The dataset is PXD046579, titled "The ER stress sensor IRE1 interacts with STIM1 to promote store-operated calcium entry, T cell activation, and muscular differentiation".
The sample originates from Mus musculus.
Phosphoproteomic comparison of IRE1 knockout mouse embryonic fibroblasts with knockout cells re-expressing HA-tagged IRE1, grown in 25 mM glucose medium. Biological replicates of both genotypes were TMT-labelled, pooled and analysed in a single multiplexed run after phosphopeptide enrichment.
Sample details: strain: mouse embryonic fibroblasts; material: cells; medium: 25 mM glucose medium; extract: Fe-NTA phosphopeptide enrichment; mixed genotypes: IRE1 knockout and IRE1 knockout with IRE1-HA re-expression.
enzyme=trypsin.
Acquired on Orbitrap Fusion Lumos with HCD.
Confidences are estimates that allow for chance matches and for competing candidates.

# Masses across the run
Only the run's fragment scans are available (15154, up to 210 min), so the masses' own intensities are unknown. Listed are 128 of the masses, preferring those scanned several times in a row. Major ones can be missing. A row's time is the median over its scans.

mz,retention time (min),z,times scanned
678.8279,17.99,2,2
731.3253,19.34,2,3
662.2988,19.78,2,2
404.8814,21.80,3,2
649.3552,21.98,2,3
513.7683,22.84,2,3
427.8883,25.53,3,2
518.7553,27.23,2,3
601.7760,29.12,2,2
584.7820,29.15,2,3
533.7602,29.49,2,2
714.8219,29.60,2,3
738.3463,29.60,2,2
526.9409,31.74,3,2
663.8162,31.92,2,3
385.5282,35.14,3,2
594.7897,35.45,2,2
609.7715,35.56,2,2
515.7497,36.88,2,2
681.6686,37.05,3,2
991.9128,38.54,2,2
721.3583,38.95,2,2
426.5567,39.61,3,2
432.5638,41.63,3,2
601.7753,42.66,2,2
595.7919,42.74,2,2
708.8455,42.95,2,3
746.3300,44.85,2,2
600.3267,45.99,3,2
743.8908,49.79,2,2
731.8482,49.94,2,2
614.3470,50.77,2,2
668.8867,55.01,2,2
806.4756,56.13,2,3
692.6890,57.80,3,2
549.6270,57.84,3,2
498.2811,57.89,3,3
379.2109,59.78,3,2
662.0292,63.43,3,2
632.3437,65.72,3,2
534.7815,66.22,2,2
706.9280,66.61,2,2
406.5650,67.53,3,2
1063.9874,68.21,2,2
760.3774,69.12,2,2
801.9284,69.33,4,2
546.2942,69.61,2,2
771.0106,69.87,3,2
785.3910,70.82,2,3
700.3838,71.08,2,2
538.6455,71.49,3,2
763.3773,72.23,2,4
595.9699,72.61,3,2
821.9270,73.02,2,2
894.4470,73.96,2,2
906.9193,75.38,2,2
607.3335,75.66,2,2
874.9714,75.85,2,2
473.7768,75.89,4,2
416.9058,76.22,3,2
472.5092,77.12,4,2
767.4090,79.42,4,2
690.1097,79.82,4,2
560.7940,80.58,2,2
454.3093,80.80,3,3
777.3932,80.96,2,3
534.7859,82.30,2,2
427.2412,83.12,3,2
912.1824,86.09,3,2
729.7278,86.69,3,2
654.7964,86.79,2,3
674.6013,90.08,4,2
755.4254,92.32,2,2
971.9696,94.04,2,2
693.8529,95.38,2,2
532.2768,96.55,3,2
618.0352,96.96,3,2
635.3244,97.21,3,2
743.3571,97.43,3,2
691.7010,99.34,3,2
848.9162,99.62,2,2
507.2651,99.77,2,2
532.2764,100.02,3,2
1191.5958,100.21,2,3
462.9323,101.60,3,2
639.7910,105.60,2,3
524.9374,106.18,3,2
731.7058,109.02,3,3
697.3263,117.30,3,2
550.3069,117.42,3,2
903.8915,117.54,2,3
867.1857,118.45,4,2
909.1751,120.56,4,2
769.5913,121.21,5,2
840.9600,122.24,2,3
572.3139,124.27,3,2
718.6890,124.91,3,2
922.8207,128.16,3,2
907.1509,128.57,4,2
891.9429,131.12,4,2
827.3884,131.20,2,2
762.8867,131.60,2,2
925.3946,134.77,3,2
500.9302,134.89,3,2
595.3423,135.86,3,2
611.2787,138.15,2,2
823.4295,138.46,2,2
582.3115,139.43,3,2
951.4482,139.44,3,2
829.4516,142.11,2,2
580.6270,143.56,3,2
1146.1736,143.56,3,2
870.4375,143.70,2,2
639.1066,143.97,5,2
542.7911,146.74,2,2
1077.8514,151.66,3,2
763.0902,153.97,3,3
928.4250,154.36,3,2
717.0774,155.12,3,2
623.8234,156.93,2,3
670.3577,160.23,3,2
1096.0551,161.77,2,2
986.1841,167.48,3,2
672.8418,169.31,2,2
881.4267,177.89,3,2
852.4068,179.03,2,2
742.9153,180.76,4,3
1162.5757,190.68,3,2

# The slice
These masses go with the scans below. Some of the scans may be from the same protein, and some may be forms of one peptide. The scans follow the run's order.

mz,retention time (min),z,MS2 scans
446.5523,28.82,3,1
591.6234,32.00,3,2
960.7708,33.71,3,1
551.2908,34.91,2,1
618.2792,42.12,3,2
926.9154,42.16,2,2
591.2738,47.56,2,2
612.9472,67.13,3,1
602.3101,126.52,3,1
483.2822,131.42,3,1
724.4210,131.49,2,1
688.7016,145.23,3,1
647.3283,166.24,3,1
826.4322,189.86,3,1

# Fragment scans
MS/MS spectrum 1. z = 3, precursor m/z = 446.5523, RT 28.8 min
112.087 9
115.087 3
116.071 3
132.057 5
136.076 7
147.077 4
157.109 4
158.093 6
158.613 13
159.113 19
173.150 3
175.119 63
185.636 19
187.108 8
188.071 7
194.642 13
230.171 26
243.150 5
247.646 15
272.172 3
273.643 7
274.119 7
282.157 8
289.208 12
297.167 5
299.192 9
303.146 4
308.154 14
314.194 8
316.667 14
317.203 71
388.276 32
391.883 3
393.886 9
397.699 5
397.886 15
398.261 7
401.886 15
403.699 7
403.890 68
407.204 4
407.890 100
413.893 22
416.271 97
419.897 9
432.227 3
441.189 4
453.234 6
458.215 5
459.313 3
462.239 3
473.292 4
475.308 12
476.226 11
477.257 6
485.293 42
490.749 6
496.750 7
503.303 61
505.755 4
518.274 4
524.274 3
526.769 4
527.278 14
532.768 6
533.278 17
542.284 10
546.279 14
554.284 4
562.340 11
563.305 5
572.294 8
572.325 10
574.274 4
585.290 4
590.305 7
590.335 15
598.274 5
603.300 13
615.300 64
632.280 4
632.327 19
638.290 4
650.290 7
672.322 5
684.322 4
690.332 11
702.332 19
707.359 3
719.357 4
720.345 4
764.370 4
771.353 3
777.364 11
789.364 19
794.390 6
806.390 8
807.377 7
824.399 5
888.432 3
Ions assigned:
y1 +R 175.119
y3++ +YR 247.646
b1 +(tmt)-S 317.203
b2 +V 416.271
b3 +S 503.303
b4 +S 590.335
y1-H2O 157.109
y1-NH3 158.093
y2-NH3 314.194
y3-NH3 477.257
y4-H3PO4 563.305
y4-H3PO4++ 282.157
y7-H3PO4 824.399
y8-H3PO4++ 462.239
b2-H2O 398.261
b3-H2O 485.293
b4-H2O 572.325
b8-H3PO4++ 533.278
a1 289.208
a2 388.276
a3 475.308
a4 562.340
prec-H3PO4+++ 413.893
imm(R-NH3) 112.087
imm(Y) 136.076
cleaved tag 230.171
Call: (tmt)-SVSSSS(ph)YRR (confidence 0.98)

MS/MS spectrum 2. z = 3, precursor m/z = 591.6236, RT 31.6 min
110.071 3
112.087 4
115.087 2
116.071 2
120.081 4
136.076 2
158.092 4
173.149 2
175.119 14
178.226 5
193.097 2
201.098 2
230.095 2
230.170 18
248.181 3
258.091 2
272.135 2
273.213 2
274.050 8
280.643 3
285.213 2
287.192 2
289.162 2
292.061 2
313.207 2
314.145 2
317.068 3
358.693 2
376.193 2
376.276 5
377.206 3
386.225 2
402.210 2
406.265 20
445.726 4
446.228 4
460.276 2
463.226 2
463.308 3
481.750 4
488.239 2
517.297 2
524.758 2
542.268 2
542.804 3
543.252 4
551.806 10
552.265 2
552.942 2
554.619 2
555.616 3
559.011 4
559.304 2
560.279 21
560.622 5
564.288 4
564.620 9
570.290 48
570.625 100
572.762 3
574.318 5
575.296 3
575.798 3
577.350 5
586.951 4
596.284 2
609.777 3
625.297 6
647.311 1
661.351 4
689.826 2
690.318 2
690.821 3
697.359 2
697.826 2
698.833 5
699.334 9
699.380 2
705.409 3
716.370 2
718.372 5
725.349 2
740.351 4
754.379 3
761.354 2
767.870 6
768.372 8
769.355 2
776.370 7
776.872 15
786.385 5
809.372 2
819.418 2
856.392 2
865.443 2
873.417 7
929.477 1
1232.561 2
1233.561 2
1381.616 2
Ions assigned:
y1 +R 175.119
y2 +N 289.162
y3 +S 376.193
y4 +S 463.226
y5 +P 560.279
y5++ 280.643
y6++ +R 358.693
y7++ +S 402.210
y8++ +S 445.726
y10++ +GT 524.758
y13++ +GGS 625.297
y14++ +F 698.833
b1 +(tmt)-M(ox) 377.206
b5 725.349
b12++ 699.334
y1-NH3 158.092
y2-NH3 272.135
y5-H2O 542.268
y5-NH3 543.252
y7-NH3 786.385
y8-NH3 873.417
y13-NH3 1232.561
y14-H2O++ 689.826
y14-NH3++ 690.318
b2-CH4SO 460.276
b3-CH4SO 517.297
b4-CH4SO 574.318
b5-CH4SO 661.351
b6-CH4SO 718.372
b7-CH4SO 819.418
b11-NH3++ 647.311
b12-NH3++ 690.821
prec-CH4SO+++ 570.290
imm(R-NH3) 112.087
imm(F) 120.081
cleaved tag 230.170
y8++ 13C 446.228
y13-NH3 13C 1233.561
Call: (tmt)-M(ox)FGGSGTSSRPSSNR (confidence 0.99)

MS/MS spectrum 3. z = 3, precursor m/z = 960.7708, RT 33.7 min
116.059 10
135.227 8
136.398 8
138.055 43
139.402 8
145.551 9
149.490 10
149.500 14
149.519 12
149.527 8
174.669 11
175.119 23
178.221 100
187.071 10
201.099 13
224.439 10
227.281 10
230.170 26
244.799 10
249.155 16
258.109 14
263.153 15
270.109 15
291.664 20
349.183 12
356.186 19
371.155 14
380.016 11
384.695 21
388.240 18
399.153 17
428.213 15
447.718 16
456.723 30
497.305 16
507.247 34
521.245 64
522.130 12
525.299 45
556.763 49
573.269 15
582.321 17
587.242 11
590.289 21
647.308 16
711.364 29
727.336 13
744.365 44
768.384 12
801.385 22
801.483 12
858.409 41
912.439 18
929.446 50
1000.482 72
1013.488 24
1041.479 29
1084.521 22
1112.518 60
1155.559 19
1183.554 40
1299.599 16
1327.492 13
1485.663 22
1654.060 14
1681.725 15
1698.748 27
Ions assigned:
y1 +R 175.119
y3 +SS 349.183
y6 +PGS 590.289
y7 +G 647.308
y8 +P 744.365
y9 +G 801.385
y10 +G 858.409
y11 +A 929.446
y12 +A 1000.482
y15 +GNQ 1299.599
y17 +GE 1485.663
b2 +(tmt)-AS 388.240
b3 +H 525.299
b3++ 263.153
b4 +G 582.321
b4++ 291.664
b5 +E 711.364
b5++ 356.186
b6 +G 768.384
b6++ 384.695
b7++ +S 428.213
b8 +G 912.439
b8++ 456.723
b9 +E 1041.479
b9++ 521.245
b10 +A 1112.518
b10++ 556.763
b11 +A 1183.554
y6-NH3 573.269
y8-NH3 727.336
b8-H2O++ 447.718
a3 497.305
a9 1013.488
a10 1084.521
a11 1155.559
int GE 187.071
int GEA 258.109
int PDG 270.109
int PDGE 399.153
cleaved tag 230.170
Call: (tmt)-ASHGEGSGEAAPDGEGNQAAGGPGPGSSSR (confidence 0.99)

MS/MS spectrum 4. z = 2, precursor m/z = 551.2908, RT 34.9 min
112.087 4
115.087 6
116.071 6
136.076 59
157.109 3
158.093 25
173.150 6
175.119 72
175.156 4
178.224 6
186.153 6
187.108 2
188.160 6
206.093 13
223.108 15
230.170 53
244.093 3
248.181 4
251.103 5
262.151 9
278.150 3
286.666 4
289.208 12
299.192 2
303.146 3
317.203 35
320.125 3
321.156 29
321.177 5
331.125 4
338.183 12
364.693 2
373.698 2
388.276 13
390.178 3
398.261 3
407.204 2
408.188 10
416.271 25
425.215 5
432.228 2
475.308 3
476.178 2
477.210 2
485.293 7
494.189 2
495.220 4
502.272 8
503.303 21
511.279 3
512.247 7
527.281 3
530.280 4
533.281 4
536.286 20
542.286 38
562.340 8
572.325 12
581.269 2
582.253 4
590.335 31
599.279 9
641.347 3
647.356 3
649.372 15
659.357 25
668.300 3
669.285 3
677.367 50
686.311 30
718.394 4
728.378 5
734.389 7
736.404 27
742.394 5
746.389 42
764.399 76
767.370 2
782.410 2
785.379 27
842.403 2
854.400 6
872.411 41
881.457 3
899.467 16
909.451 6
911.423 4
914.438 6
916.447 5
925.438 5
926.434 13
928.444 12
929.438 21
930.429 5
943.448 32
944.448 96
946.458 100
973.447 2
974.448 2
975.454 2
Compared with scan 1, this peptide measures about 236.07 Da lighter. Recurring here: that scan's b1, b2, b3, b4 and y1.
Ions assigned:
y1 +R 175.119
y2 +Y 338.183
y3 +S 425.215
y4 +S 512.247
y5 +S 599.279
y6 +S 686.311
y7 +V 785.379
b1 +(tmt)-S 317.203
b2 +V 416.271
b3 +S 503.303
b4 +S 590.335
b5 +S 677.367
b6 +S 764.399
y1-H2O 157.109
y1-NH3 158.093
y2-NH3 321.156
y3-H2O 407.204
y3-NH3 408.188
y4-NH3 495.220
y5-H2O 581.269
y5-NH3 582.253
y6-H2O 668.300
y6-NH3 669.285
y7-H2O 767.370
b2-H2O 398.261
b3-H2O 485.293
b4-H2O 572.325
b5-H2O 659.357
b6-H2O 746.389
b7-H2O 909.451
a1 289.208
a2 388.276
a3 475.308
a4 562.340
a5 649.372
a6 736.404
prec-H2O++ 542.286
int VS 187.108
int SY-CO 223.108
int SY 251.103
imm(R-NH3) 112.087
imm(Y) 136.076
cleaved tag 230.170
Call: (tmt)-SVSSSSYR (confidence 0.99)

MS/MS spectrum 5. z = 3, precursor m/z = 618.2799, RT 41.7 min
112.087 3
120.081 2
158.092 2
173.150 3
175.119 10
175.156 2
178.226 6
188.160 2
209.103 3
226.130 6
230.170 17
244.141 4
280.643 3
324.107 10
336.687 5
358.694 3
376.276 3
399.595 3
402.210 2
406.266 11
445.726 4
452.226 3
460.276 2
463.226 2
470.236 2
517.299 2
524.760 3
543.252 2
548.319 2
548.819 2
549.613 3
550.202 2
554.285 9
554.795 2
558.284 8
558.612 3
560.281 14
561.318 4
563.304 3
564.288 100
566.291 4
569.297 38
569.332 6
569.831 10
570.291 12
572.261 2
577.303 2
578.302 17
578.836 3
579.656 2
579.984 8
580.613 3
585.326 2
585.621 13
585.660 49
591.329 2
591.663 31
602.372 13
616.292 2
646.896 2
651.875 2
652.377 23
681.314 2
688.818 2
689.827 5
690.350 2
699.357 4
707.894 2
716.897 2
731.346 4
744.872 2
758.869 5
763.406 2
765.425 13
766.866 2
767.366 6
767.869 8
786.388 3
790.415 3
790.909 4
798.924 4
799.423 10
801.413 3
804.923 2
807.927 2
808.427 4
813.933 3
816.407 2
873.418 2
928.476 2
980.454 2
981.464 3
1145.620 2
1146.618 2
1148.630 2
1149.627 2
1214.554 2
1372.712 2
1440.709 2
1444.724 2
Compared with scan 2, this peptide measures about 79.97 Da heavier. The peaks in common include that scan's y1, y4, y5, y5++, y6++, y7++, y8++ and y10++.
Ions assigned:
y1 +R 175.119
y4 +SSN 463.226
y5 +P 560.281
y5++ 280.643
y6++ +R 358.694
y7++ +S 402.210
y8++ +S 445.726
y10++ +GT 524.760
y1-NH3 158.092
y5-NH3 543.252
y6-NH3 699.357
y7-NH3 786.388
y8-NH3 873.418
y13-H3PO4++ 616.292
y14-H3PO4++ 689.827
b2-CH4SO 460.276
b3-CH4SO 517.299
prec-H3PO4+++ 585.621
imm(R-NH3) 112.087
imm(F) 120.081
cleaved tag 230.170
Call: (tmt)-M(ox)FGGS(ph)GTSSRPSSNR (confidence 0.90)

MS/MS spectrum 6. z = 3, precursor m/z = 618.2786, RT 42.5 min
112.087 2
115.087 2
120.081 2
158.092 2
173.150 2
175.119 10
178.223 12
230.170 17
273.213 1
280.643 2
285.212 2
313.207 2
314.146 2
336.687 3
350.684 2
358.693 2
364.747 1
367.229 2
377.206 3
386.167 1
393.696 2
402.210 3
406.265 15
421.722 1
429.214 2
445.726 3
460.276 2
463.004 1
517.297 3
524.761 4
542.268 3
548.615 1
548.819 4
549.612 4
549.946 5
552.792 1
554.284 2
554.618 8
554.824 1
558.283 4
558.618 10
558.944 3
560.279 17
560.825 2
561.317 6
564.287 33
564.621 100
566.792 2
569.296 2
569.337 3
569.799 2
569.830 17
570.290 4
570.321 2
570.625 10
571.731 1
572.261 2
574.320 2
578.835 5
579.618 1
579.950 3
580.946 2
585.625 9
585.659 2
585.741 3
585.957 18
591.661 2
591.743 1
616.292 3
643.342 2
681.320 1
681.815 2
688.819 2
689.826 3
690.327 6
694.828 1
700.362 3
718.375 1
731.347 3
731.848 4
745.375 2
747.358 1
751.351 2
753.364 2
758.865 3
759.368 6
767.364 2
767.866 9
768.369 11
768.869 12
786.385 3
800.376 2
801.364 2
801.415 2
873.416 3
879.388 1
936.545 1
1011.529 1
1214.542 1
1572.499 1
Same precursor as scan 5. The peaks in common include scan 5's y1, y5, y5++, y6++, y7++, y8++ and y10++.
Ions assigned:
y1 +R 175.119
y5 560.279
y5++ 280.643
y6++ +R 358.693
y7++ +S 402.210
y8++ +S 445.726
y10++ +GT 524.761
b1 +(tmt)-M(ox) 377.206
y1-NH3 158.092
y5-H2O 542.268
y7-NH3 786.385
y7-NH3++ 393.696
y8-NH3 873.416
y13-H3PO4++ 616.292
y14-H3PO4++ 689.826
b2-CH4SO 460.276
b3-CH4SO 517.297
b4-CH4SO 574.320
b12-H3PO4++ 690.327
prec-H3PO4+++ 585.625
imm(R-NH3) 112.087
imm(F) 120.081
cleaved tag 230.170
prec-H3PO4+++ 13C 585.957
Call: (tmt)-M(ox)FGGS(ph)GTSSRPSSNR (confidence 0.95)

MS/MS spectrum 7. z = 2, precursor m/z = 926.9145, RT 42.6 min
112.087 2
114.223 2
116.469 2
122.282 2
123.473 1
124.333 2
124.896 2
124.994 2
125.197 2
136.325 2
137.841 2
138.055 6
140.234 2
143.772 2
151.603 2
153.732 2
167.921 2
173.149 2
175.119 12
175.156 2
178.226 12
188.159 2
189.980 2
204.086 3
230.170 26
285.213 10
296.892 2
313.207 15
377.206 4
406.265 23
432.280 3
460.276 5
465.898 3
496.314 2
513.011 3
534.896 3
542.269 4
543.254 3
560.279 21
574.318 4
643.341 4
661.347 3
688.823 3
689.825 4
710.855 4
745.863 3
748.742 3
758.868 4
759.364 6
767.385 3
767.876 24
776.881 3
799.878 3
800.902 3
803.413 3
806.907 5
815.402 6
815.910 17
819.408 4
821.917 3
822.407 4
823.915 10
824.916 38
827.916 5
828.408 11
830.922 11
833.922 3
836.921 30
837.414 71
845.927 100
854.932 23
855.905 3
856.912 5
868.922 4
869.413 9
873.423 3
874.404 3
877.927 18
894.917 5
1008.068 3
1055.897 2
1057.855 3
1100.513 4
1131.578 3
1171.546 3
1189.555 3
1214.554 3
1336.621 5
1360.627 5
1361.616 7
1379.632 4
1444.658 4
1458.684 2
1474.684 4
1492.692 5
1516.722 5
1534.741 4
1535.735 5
The same neutral mass as scan 6, at another charge and at about the same time. Recurring here: scan 6's b1, y1 and y5.
Ions assigned:
y1 +R 175.119
y5 560.279
y7 +SR 803.413
b1 +(tmt)-M(ox) 377.206
y5-H2O 542.269
y5-NH3 543.254
y8-NH3 873.423
y14-H3PO4++ 689.825
b2-CH4SO 460.276
b4-CH4SO 574.318
b12-H3PO4 1379.632
prec-H3PO4++ 877.927
prec-CH4SO++ 894.917
imm(R-NH3) 112.087
cleaved tag 230.170
Call: (tmt)-M(ox)FGGS(ph)GTSSRPSSNR (confidence 0.55) or (tmt)-M(ox)FGGSGT(ph)SSRPSSNR (confidence 0.20) or (tmt)-M(ox)FGGSGTS(ph)SRPSSNR (confidence 0.10)
These differ only in where the modification sits.

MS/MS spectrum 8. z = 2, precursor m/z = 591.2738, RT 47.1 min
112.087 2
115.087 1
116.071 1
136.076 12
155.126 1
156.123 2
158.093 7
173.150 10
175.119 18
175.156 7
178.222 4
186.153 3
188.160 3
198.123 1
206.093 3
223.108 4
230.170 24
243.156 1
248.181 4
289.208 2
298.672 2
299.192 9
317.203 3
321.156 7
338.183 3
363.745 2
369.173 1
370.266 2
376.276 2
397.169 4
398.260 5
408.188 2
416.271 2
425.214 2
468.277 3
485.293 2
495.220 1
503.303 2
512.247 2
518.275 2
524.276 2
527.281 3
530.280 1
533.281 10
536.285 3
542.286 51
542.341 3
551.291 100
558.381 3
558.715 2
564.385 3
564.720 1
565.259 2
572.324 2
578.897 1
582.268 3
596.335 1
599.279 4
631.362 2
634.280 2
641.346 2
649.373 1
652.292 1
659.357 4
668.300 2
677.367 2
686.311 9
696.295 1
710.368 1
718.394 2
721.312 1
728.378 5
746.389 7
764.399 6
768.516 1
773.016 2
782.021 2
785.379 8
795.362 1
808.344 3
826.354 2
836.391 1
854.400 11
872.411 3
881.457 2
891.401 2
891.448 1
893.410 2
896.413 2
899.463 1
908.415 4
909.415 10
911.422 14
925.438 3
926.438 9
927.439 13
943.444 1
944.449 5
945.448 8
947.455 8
Against scan 4, this peptide measures about 79.97 Da heavier. The peaks in common include scan 4's y1, y2, y3, y4, y5, y6 and y7. Moved by the same mass: scan 4's b1 to 397.169.
Ions assigned:
y1 +R 175.119
y2 +Y 338.183
y3 +S 425.214
y4 +S 512.247
y5 +S 599.279
y6 +S 686.311
y7 +V 785.379
b1 +(tmt)-S(ph) 397.169
y1-NH3 158.093
y2-NH3 321.156
y3-NH3 408.188
y4-NH3 495.220
y6-H2O 668.300
b2-H3PO4 398.260
b3-H3PO4 485.293
b3-H2O 565.259
b4-H3PO4 572.324
b4-H2O 652.292
b5-H3PO4 659.357
b6-H3PO4 746.389
b6-H2O 826.354
a1 369.173
prec-H3PO4++ 542.286
prec-H2O++ 582.268
imm(R-NH3) 112.087
imm(Y) 136.076
cleaved tag 230.170
Call: (tmt)-S(ph)VSSSSYR (confidence 0.99)

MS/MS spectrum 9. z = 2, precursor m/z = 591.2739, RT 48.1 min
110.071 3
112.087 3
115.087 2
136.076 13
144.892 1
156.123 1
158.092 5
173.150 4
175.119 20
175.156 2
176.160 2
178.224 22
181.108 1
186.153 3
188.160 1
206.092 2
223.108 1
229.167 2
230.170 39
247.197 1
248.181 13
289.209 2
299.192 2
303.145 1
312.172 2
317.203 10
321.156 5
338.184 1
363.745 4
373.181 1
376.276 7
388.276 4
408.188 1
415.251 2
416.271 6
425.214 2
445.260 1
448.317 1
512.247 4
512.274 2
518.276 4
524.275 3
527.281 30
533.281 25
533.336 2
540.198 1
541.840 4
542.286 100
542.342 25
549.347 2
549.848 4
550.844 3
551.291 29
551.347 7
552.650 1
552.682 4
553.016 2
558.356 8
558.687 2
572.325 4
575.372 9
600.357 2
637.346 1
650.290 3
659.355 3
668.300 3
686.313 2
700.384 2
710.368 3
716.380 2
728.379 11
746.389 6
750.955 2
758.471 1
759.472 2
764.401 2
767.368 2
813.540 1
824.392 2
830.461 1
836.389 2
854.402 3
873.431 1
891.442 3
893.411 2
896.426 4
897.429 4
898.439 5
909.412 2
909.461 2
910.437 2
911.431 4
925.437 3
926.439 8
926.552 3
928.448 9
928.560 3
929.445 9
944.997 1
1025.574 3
Same precursor as scan 8. A modification may sit on another residue here, which would move the fragments between the two sites. Shared peaks include that scan's y1, y2, y3 and y4.
Ions assigned:
y1 +R 175.119
y2 +Y 338.184
y3 +S 425.214
y4 +S 512.247
b1 +(tmt)-S 317.203
b2 +V 416.271
y1-NH3 158.092
y2-NH3 321.156
y3-NH3 408.188
y6-H3PO4 668.300
y7-H3PO4 767.368
b4-H3PO4 572.325
b5-H3PO4 659.355
b6-H3PO4 746.389
a1 289.209
a2 388.276
prec-H3PO4++ 542.286
imm(R-NH3) 112.087
imm(Y) 136.076
cleaved tag 230.170
Call: (tmt)-SVSS(ph)SSYR (confidence 0.50) or (tmt)-SVS(ph)SSSYR (confidence 0.45)
These differ only in where the modification sits.

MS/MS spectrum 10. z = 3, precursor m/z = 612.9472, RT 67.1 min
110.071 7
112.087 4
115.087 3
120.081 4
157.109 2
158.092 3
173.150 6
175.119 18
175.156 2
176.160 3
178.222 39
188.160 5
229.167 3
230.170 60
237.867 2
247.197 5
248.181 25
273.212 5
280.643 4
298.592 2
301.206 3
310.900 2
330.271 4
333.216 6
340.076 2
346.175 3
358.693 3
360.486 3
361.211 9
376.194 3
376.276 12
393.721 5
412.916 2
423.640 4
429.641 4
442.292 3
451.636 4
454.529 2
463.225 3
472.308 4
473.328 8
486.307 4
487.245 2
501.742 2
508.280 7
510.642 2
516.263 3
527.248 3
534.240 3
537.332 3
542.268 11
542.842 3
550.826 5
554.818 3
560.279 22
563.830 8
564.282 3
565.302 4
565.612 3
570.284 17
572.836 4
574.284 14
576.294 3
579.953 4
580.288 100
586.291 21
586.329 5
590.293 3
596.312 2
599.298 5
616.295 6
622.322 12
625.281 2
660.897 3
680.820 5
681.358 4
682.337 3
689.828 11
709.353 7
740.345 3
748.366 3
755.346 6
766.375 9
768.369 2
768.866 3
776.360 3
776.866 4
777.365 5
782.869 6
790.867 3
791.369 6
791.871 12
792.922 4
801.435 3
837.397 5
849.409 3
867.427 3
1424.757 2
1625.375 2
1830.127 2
Against scan 6, the neutral mass is about 15.99 Da lighter. Recurring here: scan 6's y1, y5, y5++ and y6++. Shifted by that mass: that scan's b1 to 361.211.
Ions assigned:
y1 +R 175.119
y3 +SN 376.194
y4 +S 463.225
y5 +P 560.279
y5++ 280.643
y6++ +R 358.693
b1 +(tmt)-M 361.211
b2 +F 508.280
b3 +G 565.302
b4 +G 622.322
b5 +S 709.353
b6 +G 766.375
b7 +T 867.427
y1-H2O 157.109
y1-NH3 158.092
y5-H2O 542.268
y9-H3PO4++ 487.245
y13-H3PO4++ 616.295
y14-H3PO4++ 689.828
b6-H2O 748.366
b7-H2O 849.409
b10-H3PO4++ 590.293
b12-H3PO4++ 682.337
b14-H3PO4++ 782.869
a1 333.216
a5 681.358
prec-H3PO4+++ 580.288
imm(R-NH3) 112.087
imm(F) 120.081
cleaved tag 230.170
Call: (tmt)-MFGGSGTSS(ph)RPSSNR (confidence 0.55) or (tmt)-MFGGSGTS(ph)SRPSSNR (confidence 0.40)
These differ only in where the modification sits.

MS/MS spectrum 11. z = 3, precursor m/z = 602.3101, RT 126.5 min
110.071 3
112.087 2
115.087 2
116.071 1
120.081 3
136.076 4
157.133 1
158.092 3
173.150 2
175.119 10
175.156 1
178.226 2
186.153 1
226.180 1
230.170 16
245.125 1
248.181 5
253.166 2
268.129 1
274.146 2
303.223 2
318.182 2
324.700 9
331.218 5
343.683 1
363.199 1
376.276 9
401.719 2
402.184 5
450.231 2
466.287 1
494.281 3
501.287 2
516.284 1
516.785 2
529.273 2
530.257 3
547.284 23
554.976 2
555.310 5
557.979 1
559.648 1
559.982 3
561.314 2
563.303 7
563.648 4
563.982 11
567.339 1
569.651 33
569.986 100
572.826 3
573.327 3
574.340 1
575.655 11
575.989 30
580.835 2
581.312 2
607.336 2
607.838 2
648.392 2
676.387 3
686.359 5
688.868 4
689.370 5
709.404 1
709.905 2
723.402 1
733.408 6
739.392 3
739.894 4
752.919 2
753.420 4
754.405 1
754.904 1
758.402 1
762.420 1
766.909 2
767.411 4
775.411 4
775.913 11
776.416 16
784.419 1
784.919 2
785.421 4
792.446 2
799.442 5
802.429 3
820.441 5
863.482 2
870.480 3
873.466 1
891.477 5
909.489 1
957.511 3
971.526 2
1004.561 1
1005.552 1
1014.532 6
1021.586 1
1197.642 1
Ions assigned:
y1 +R 175.119
y3 +TS 363.199
y4 +S 450.231
y5 +P 547.284
y5++ 274.146
y10++ 516.284
y11++ +L 572.826
b1 +(tmt)-T 331.218
b2 +Y 494.281
y1-NH3 158.092
y2-NH3 245.125
y5-H2O 529.273
y5-NH3 530.257
y6-NH3 686.359
y6-NH3++ 343.683
y7-NH3 799.442
y8-NH3 870.480
y9-NH3 957.511
y10-NH3 1014.532
y12-H3PO4++ 607.336
y13-H3PO4++ 688.868
b3-H3PO4 563.303
b4-H3PO4 676.387
b5-H3PO4 733.408
b6-H3PO4 820.441
b7-H3PO4 891.477
b8-H3PO4 1004.561
b9-H3PO4++ 580.835
b12-H3PO4++ 723.402
a1 303.223
a2 466.287
prec-H3PO4+++ 569.651
imm(R-NH3) 112.087
imm(Y) 136.076
cleaved tag 230.170
y11++ 13C 573.327
y12-H3PO4++ 13C 607.838
y13-H3PO4++ 13C 689.370
Call: (tmt)-TYS(ph)LGSALRPSTSR (confidence 0.99)

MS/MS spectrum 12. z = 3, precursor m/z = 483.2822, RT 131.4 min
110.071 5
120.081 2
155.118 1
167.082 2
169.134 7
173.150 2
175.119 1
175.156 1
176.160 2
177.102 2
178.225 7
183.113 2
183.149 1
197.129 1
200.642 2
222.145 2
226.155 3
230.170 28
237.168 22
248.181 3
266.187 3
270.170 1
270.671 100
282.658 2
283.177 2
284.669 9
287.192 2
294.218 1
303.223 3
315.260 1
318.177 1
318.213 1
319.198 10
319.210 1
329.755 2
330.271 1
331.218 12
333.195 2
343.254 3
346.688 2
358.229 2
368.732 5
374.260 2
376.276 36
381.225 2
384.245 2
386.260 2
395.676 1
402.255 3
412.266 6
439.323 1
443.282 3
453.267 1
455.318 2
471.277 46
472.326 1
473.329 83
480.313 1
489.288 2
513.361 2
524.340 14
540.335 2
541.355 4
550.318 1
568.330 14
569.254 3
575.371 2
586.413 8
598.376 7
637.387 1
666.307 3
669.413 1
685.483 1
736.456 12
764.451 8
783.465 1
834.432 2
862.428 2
Ions assigned:
y1 +K(tmt) 376.276
y2 +P 473.329
y2++ 237.168
y3 +L 586.413
y4 +V 685.483
b1 +(tmt)-T 331.218
b2 +A 402.255
b3 +S(ph) 569.254
b4 +P 666.307
b6 +PV 862.428
y2-H2O 455.318
b2-H2O 384.245
b3-H3PO4 471.277
b4-H3PO4 568.330
b6-H3PO4 764.451
a1 303.223
a2 374.260
a6 834.432
int PV-CO 169.134
int PV 197.129
cleaved tag 230.170
Call: (tmt)-TAS(ph)PPVLPK(tmt) (confidence 0.99)

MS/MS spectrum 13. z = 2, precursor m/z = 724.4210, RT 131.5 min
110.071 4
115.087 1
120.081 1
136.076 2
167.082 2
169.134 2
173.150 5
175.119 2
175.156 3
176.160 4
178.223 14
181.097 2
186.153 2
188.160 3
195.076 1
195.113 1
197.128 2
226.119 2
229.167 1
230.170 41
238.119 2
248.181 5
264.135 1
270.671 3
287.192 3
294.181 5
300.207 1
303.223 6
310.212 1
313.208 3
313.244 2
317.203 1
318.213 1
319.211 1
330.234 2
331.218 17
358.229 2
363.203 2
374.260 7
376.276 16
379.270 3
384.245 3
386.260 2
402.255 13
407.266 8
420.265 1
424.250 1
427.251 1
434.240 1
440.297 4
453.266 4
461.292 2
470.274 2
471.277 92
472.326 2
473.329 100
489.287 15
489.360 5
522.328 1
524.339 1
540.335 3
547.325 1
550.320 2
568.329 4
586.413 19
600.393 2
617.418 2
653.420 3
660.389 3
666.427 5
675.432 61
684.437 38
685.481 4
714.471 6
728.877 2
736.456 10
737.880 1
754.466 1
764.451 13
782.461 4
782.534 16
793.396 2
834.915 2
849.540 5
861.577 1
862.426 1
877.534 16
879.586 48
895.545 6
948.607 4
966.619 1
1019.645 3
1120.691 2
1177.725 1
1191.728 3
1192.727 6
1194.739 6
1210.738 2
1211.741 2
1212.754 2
Same neutral mass as scan 12, in a different charge state and at about the same time. The peaks in common include that scan's b1, b2, b6, y1, y2, y3 and y4.
Ions assigned:
y1 +K(tmt) 376.276
y2 +P 473.329
y3 +L 586.413
y4 +V 685.481
y5 +P 782.534
y6 +P 879.586
y6++ 440.297
b1 +(tmt)-T 331.218
b2 +A 402.255
b6 862.426
y7-H3PO4 948.607
y8-H3PO4 1019.645
b2-H2O 384.245
b3-H3PO4 471.277
b4-H3PO4 568.329
b6-H3PO4 764.451
b7-H3PO4 877.534
a1 303.223
a2 374.260
prec-H3PO4++ 675.432
int PV-CO 169.134
int PP 195.113
int PV 197.128
int PPV 294.181
int PVL 310.212
int PPVL 407.266
cleaved tag 230.170
Call: (tmt)-TAS(ph)PPVLPK(tmt) (confidence 0.99)

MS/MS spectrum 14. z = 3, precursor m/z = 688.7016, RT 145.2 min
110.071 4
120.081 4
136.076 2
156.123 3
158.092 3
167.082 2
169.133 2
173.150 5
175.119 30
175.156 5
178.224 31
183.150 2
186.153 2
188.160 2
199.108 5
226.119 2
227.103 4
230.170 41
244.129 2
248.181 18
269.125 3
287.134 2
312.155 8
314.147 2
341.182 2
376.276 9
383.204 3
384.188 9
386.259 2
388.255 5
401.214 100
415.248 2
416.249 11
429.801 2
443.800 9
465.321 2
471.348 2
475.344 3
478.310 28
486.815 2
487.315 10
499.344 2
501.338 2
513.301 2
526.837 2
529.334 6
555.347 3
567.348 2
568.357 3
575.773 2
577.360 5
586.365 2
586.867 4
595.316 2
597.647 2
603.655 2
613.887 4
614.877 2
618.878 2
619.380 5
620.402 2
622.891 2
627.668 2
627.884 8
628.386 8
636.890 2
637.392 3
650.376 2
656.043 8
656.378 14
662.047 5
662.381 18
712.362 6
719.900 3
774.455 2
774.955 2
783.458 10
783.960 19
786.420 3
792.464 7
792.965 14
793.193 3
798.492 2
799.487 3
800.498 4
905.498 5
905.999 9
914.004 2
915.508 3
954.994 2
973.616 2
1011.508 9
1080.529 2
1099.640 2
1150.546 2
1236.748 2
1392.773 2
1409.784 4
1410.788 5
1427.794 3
Ions assigned:
y1 +R 175.119
y3 +PE 401.214
y6 +PVD 712.362
y9 +PTT 1011.508
b1 +(tmt)-W 416.249
b2 +L 529.334
b3++ +K(tmt) 443.800
y1-NH3 158.092
y2-NH3 287.134
y3-H2O 383.204
y3-NH3 384.188
y10-H3PO4 1080.529
b4-H3PO4++ 478.310
b5-H3PO4++ 526.837
b6-H3PO4++ 577.360
b7-H3PO4++ 627.884
b10-H3PO4++ 783.458
a1 388.255
a2 501.338
prec-H3PO4+++ 656.043
int PT 199.108
int PE 227.103
int PVD 312.155
int LK(tmt) 471.348
cleaved tag 230.170
b7-H3PO4++ 13C 628.386
prec-H3PO4+++ 13C 656.378
Call: (tmt)-WLK(tmt)S(ph)PTTPVDPER (confidence 0.90)

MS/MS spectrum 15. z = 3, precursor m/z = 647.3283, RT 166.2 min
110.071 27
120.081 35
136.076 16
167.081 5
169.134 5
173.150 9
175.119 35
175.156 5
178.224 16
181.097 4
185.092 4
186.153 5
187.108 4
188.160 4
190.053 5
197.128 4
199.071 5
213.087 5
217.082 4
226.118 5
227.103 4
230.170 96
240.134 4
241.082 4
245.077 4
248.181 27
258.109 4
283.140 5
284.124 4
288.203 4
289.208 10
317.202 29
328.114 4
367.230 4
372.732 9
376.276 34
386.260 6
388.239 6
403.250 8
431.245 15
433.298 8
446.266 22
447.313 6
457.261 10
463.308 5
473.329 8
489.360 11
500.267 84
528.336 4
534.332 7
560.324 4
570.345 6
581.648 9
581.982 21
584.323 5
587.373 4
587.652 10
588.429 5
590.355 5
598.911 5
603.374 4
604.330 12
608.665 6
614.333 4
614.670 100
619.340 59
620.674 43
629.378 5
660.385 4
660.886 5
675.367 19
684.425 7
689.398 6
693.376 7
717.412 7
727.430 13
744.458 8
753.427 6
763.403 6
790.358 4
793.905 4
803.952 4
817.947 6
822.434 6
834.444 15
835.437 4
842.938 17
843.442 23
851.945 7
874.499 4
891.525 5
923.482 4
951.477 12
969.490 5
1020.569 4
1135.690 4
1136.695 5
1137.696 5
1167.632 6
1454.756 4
Ions assigned:
y1 +R 175.119
y4 +PK(tmt)D 744.458
y4++ 372.732
y5 +F 891.525
y5++ 446.266
y6 +E 1020.569
y7 +F 1167.632
y7++ 584.323
y9++ +FA 693.376
b1 +(tmt)-S 317.202
b2 +A 388.239
y4-NH3 727.430
y5-NH3 874.499
y10-H3PO4 1454.756
y11-H3PO4++ 763.403
b3-H3PO4 457.261
b4-H3PO4 604.330
b5-H3PO4 675.367
b6-H3PO4 822.434
b7-H3PO4 951.477
b11-H3PO4++ 834.444
a1 289.208
prec-H3PO4+++ 614.670
int PK(tmt)D 570.345
int FPK(tmt)D 717.412
imm(F) 120.081
cleaved tag 230.170
Call: (tmt)-SAS(ph)FAFEFPK(tmt)DR (confidence 0.99)

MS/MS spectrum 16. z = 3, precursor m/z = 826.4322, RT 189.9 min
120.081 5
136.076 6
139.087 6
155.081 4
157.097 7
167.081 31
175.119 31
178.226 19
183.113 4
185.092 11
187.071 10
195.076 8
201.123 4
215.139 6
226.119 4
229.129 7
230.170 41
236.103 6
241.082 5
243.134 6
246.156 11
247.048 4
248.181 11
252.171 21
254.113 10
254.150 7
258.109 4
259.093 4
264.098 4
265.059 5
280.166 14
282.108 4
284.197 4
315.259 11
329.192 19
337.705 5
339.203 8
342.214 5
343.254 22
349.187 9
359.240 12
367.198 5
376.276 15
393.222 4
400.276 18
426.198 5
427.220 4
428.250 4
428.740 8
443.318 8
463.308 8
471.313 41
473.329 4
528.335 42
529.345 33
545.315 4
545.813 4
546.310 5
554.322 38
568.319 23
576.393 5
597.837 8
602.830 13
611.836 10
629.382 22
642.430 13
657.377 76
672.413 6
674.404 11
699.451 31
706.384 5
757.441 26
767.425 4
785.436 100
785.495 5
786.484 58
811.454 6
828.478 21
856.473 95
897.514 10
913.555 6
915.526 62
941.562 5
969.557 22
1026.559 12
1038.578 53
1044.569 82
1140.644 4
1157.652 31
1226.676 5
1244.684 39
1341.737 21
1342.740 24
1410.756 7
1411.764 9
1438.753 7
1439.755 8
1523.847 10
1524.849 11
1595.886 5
Ions assigned:
y1 +R 175.119
y2 +A 246.156
y3 +L 359.240
y5 +GL 529.345
y6 +L 642.430
y7 +G 699.451
y8 +S 786.484
y9 +E 915.526
y10 +E 1044.569
y11 +L 1157.652
y12 +S 1244.684
y13 +P 1341.737
b1 +(tmt)-L 343.254
b2 +G 400.276
b3 +A 471.313
b4 +G 528.335
b5 +E 657.377
b6 +Q 785.436
b7 +A 856.473
b8 +L 969.557
y2-NH3 229.129
y3-NH3 342.214
y9-H2O 897.514
y10-H2O 1026.559
y12-H2O 1226.676
y14-H3PO4 1410.756
y15-H3PO4 1523.847
b6-H2O 767.425
b9-H3PO4 1038.578
a1 315.259
a3 443.318
a5 629.382
a6 757.441
a7 828.478
a8 941.562
int PS-CO 157.097
int PS-H2O 167.081
int SL-H2O 183.113
int PS 185.092
int GE 187.071
int SL 201.123
int LE-CO 215.139
int EE-H2O 241.082
int LE 243.134
int S(ph)P-H2O 247.048
int EQ 258.109
int EE 259.093
int S(ph)P 265.059
int LGL 284.197
int PSLE 427.220
cleaved tag 230.170
y13 13C 1342.740
y14-H3PO4 13C 1411.764
y15-H3PO4 13C 1524.849
Call: (tmt)-LGAGEQALS(ph)PSLEESGLGLLAR (confidence 0.99)

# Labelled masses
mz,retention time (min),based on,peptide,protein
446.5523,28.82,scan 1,(tmt)-SVSSSS(ph)YRR,Vim
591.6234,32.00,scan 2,(tmt)-M(ox)FGGSGTSSRPSSNR,Vim
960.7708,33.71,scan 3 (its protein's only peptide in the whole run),(tmt)-ASHGEGSGEAAPDGEGNQAAGGPGPGSSSR,Fiz1 (rests on one peptide)
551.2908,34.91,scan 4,(tmt)-SVSSSSYR,Vim
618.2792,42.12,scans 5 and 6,(tmt)-M(ox)FGGS(ph)GTSSRPSSNR,Vim
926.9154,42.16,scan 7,(tmt)-M(ox)FGGS(ph)GTSSRPSSNR (site uncertain),Vim
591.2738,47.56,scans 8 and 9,(tmt)-S(ph)VSSSSYR,Vim
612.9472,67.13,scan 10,(tmt)-MFGGSGTSS(ph)RPSSNR (site uncertain),Vim
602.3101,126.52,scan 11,(tmt)-TYS(ph)LGSALRPSTSR,Vim
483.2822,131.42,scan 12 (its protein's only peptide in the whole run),(tmt)-TAS(ph)PPVLPK(tmt),Prdm2 (rests on one peptide)
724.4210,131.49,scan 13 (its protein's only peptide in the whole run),(tmt)-TAS(ph)PPVLPK(tmt),Prdm2 (rests on one peptide)
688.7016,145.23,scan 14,(tmt)-WLK(tmt)S(ph)PTTPVDPER,Camsap2
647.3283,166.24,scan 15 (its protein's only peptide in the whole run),(tmt)-SAS(ph)FAFEFPK(tmt)DR,Prag1 (rests on one peptide)
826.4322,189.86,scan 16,(tmt)-LGAGEQALS(ph)PSLEESGLGLLAR,Tnrc18

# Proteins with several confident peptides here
- Scans 1, 2, 4, 5, 6, 7, 8, 9, 10 and 11: 4 peptides of Vimentin (Vim, P20152). These scans cover residues 5-28 and 37-50 of its 466 residues.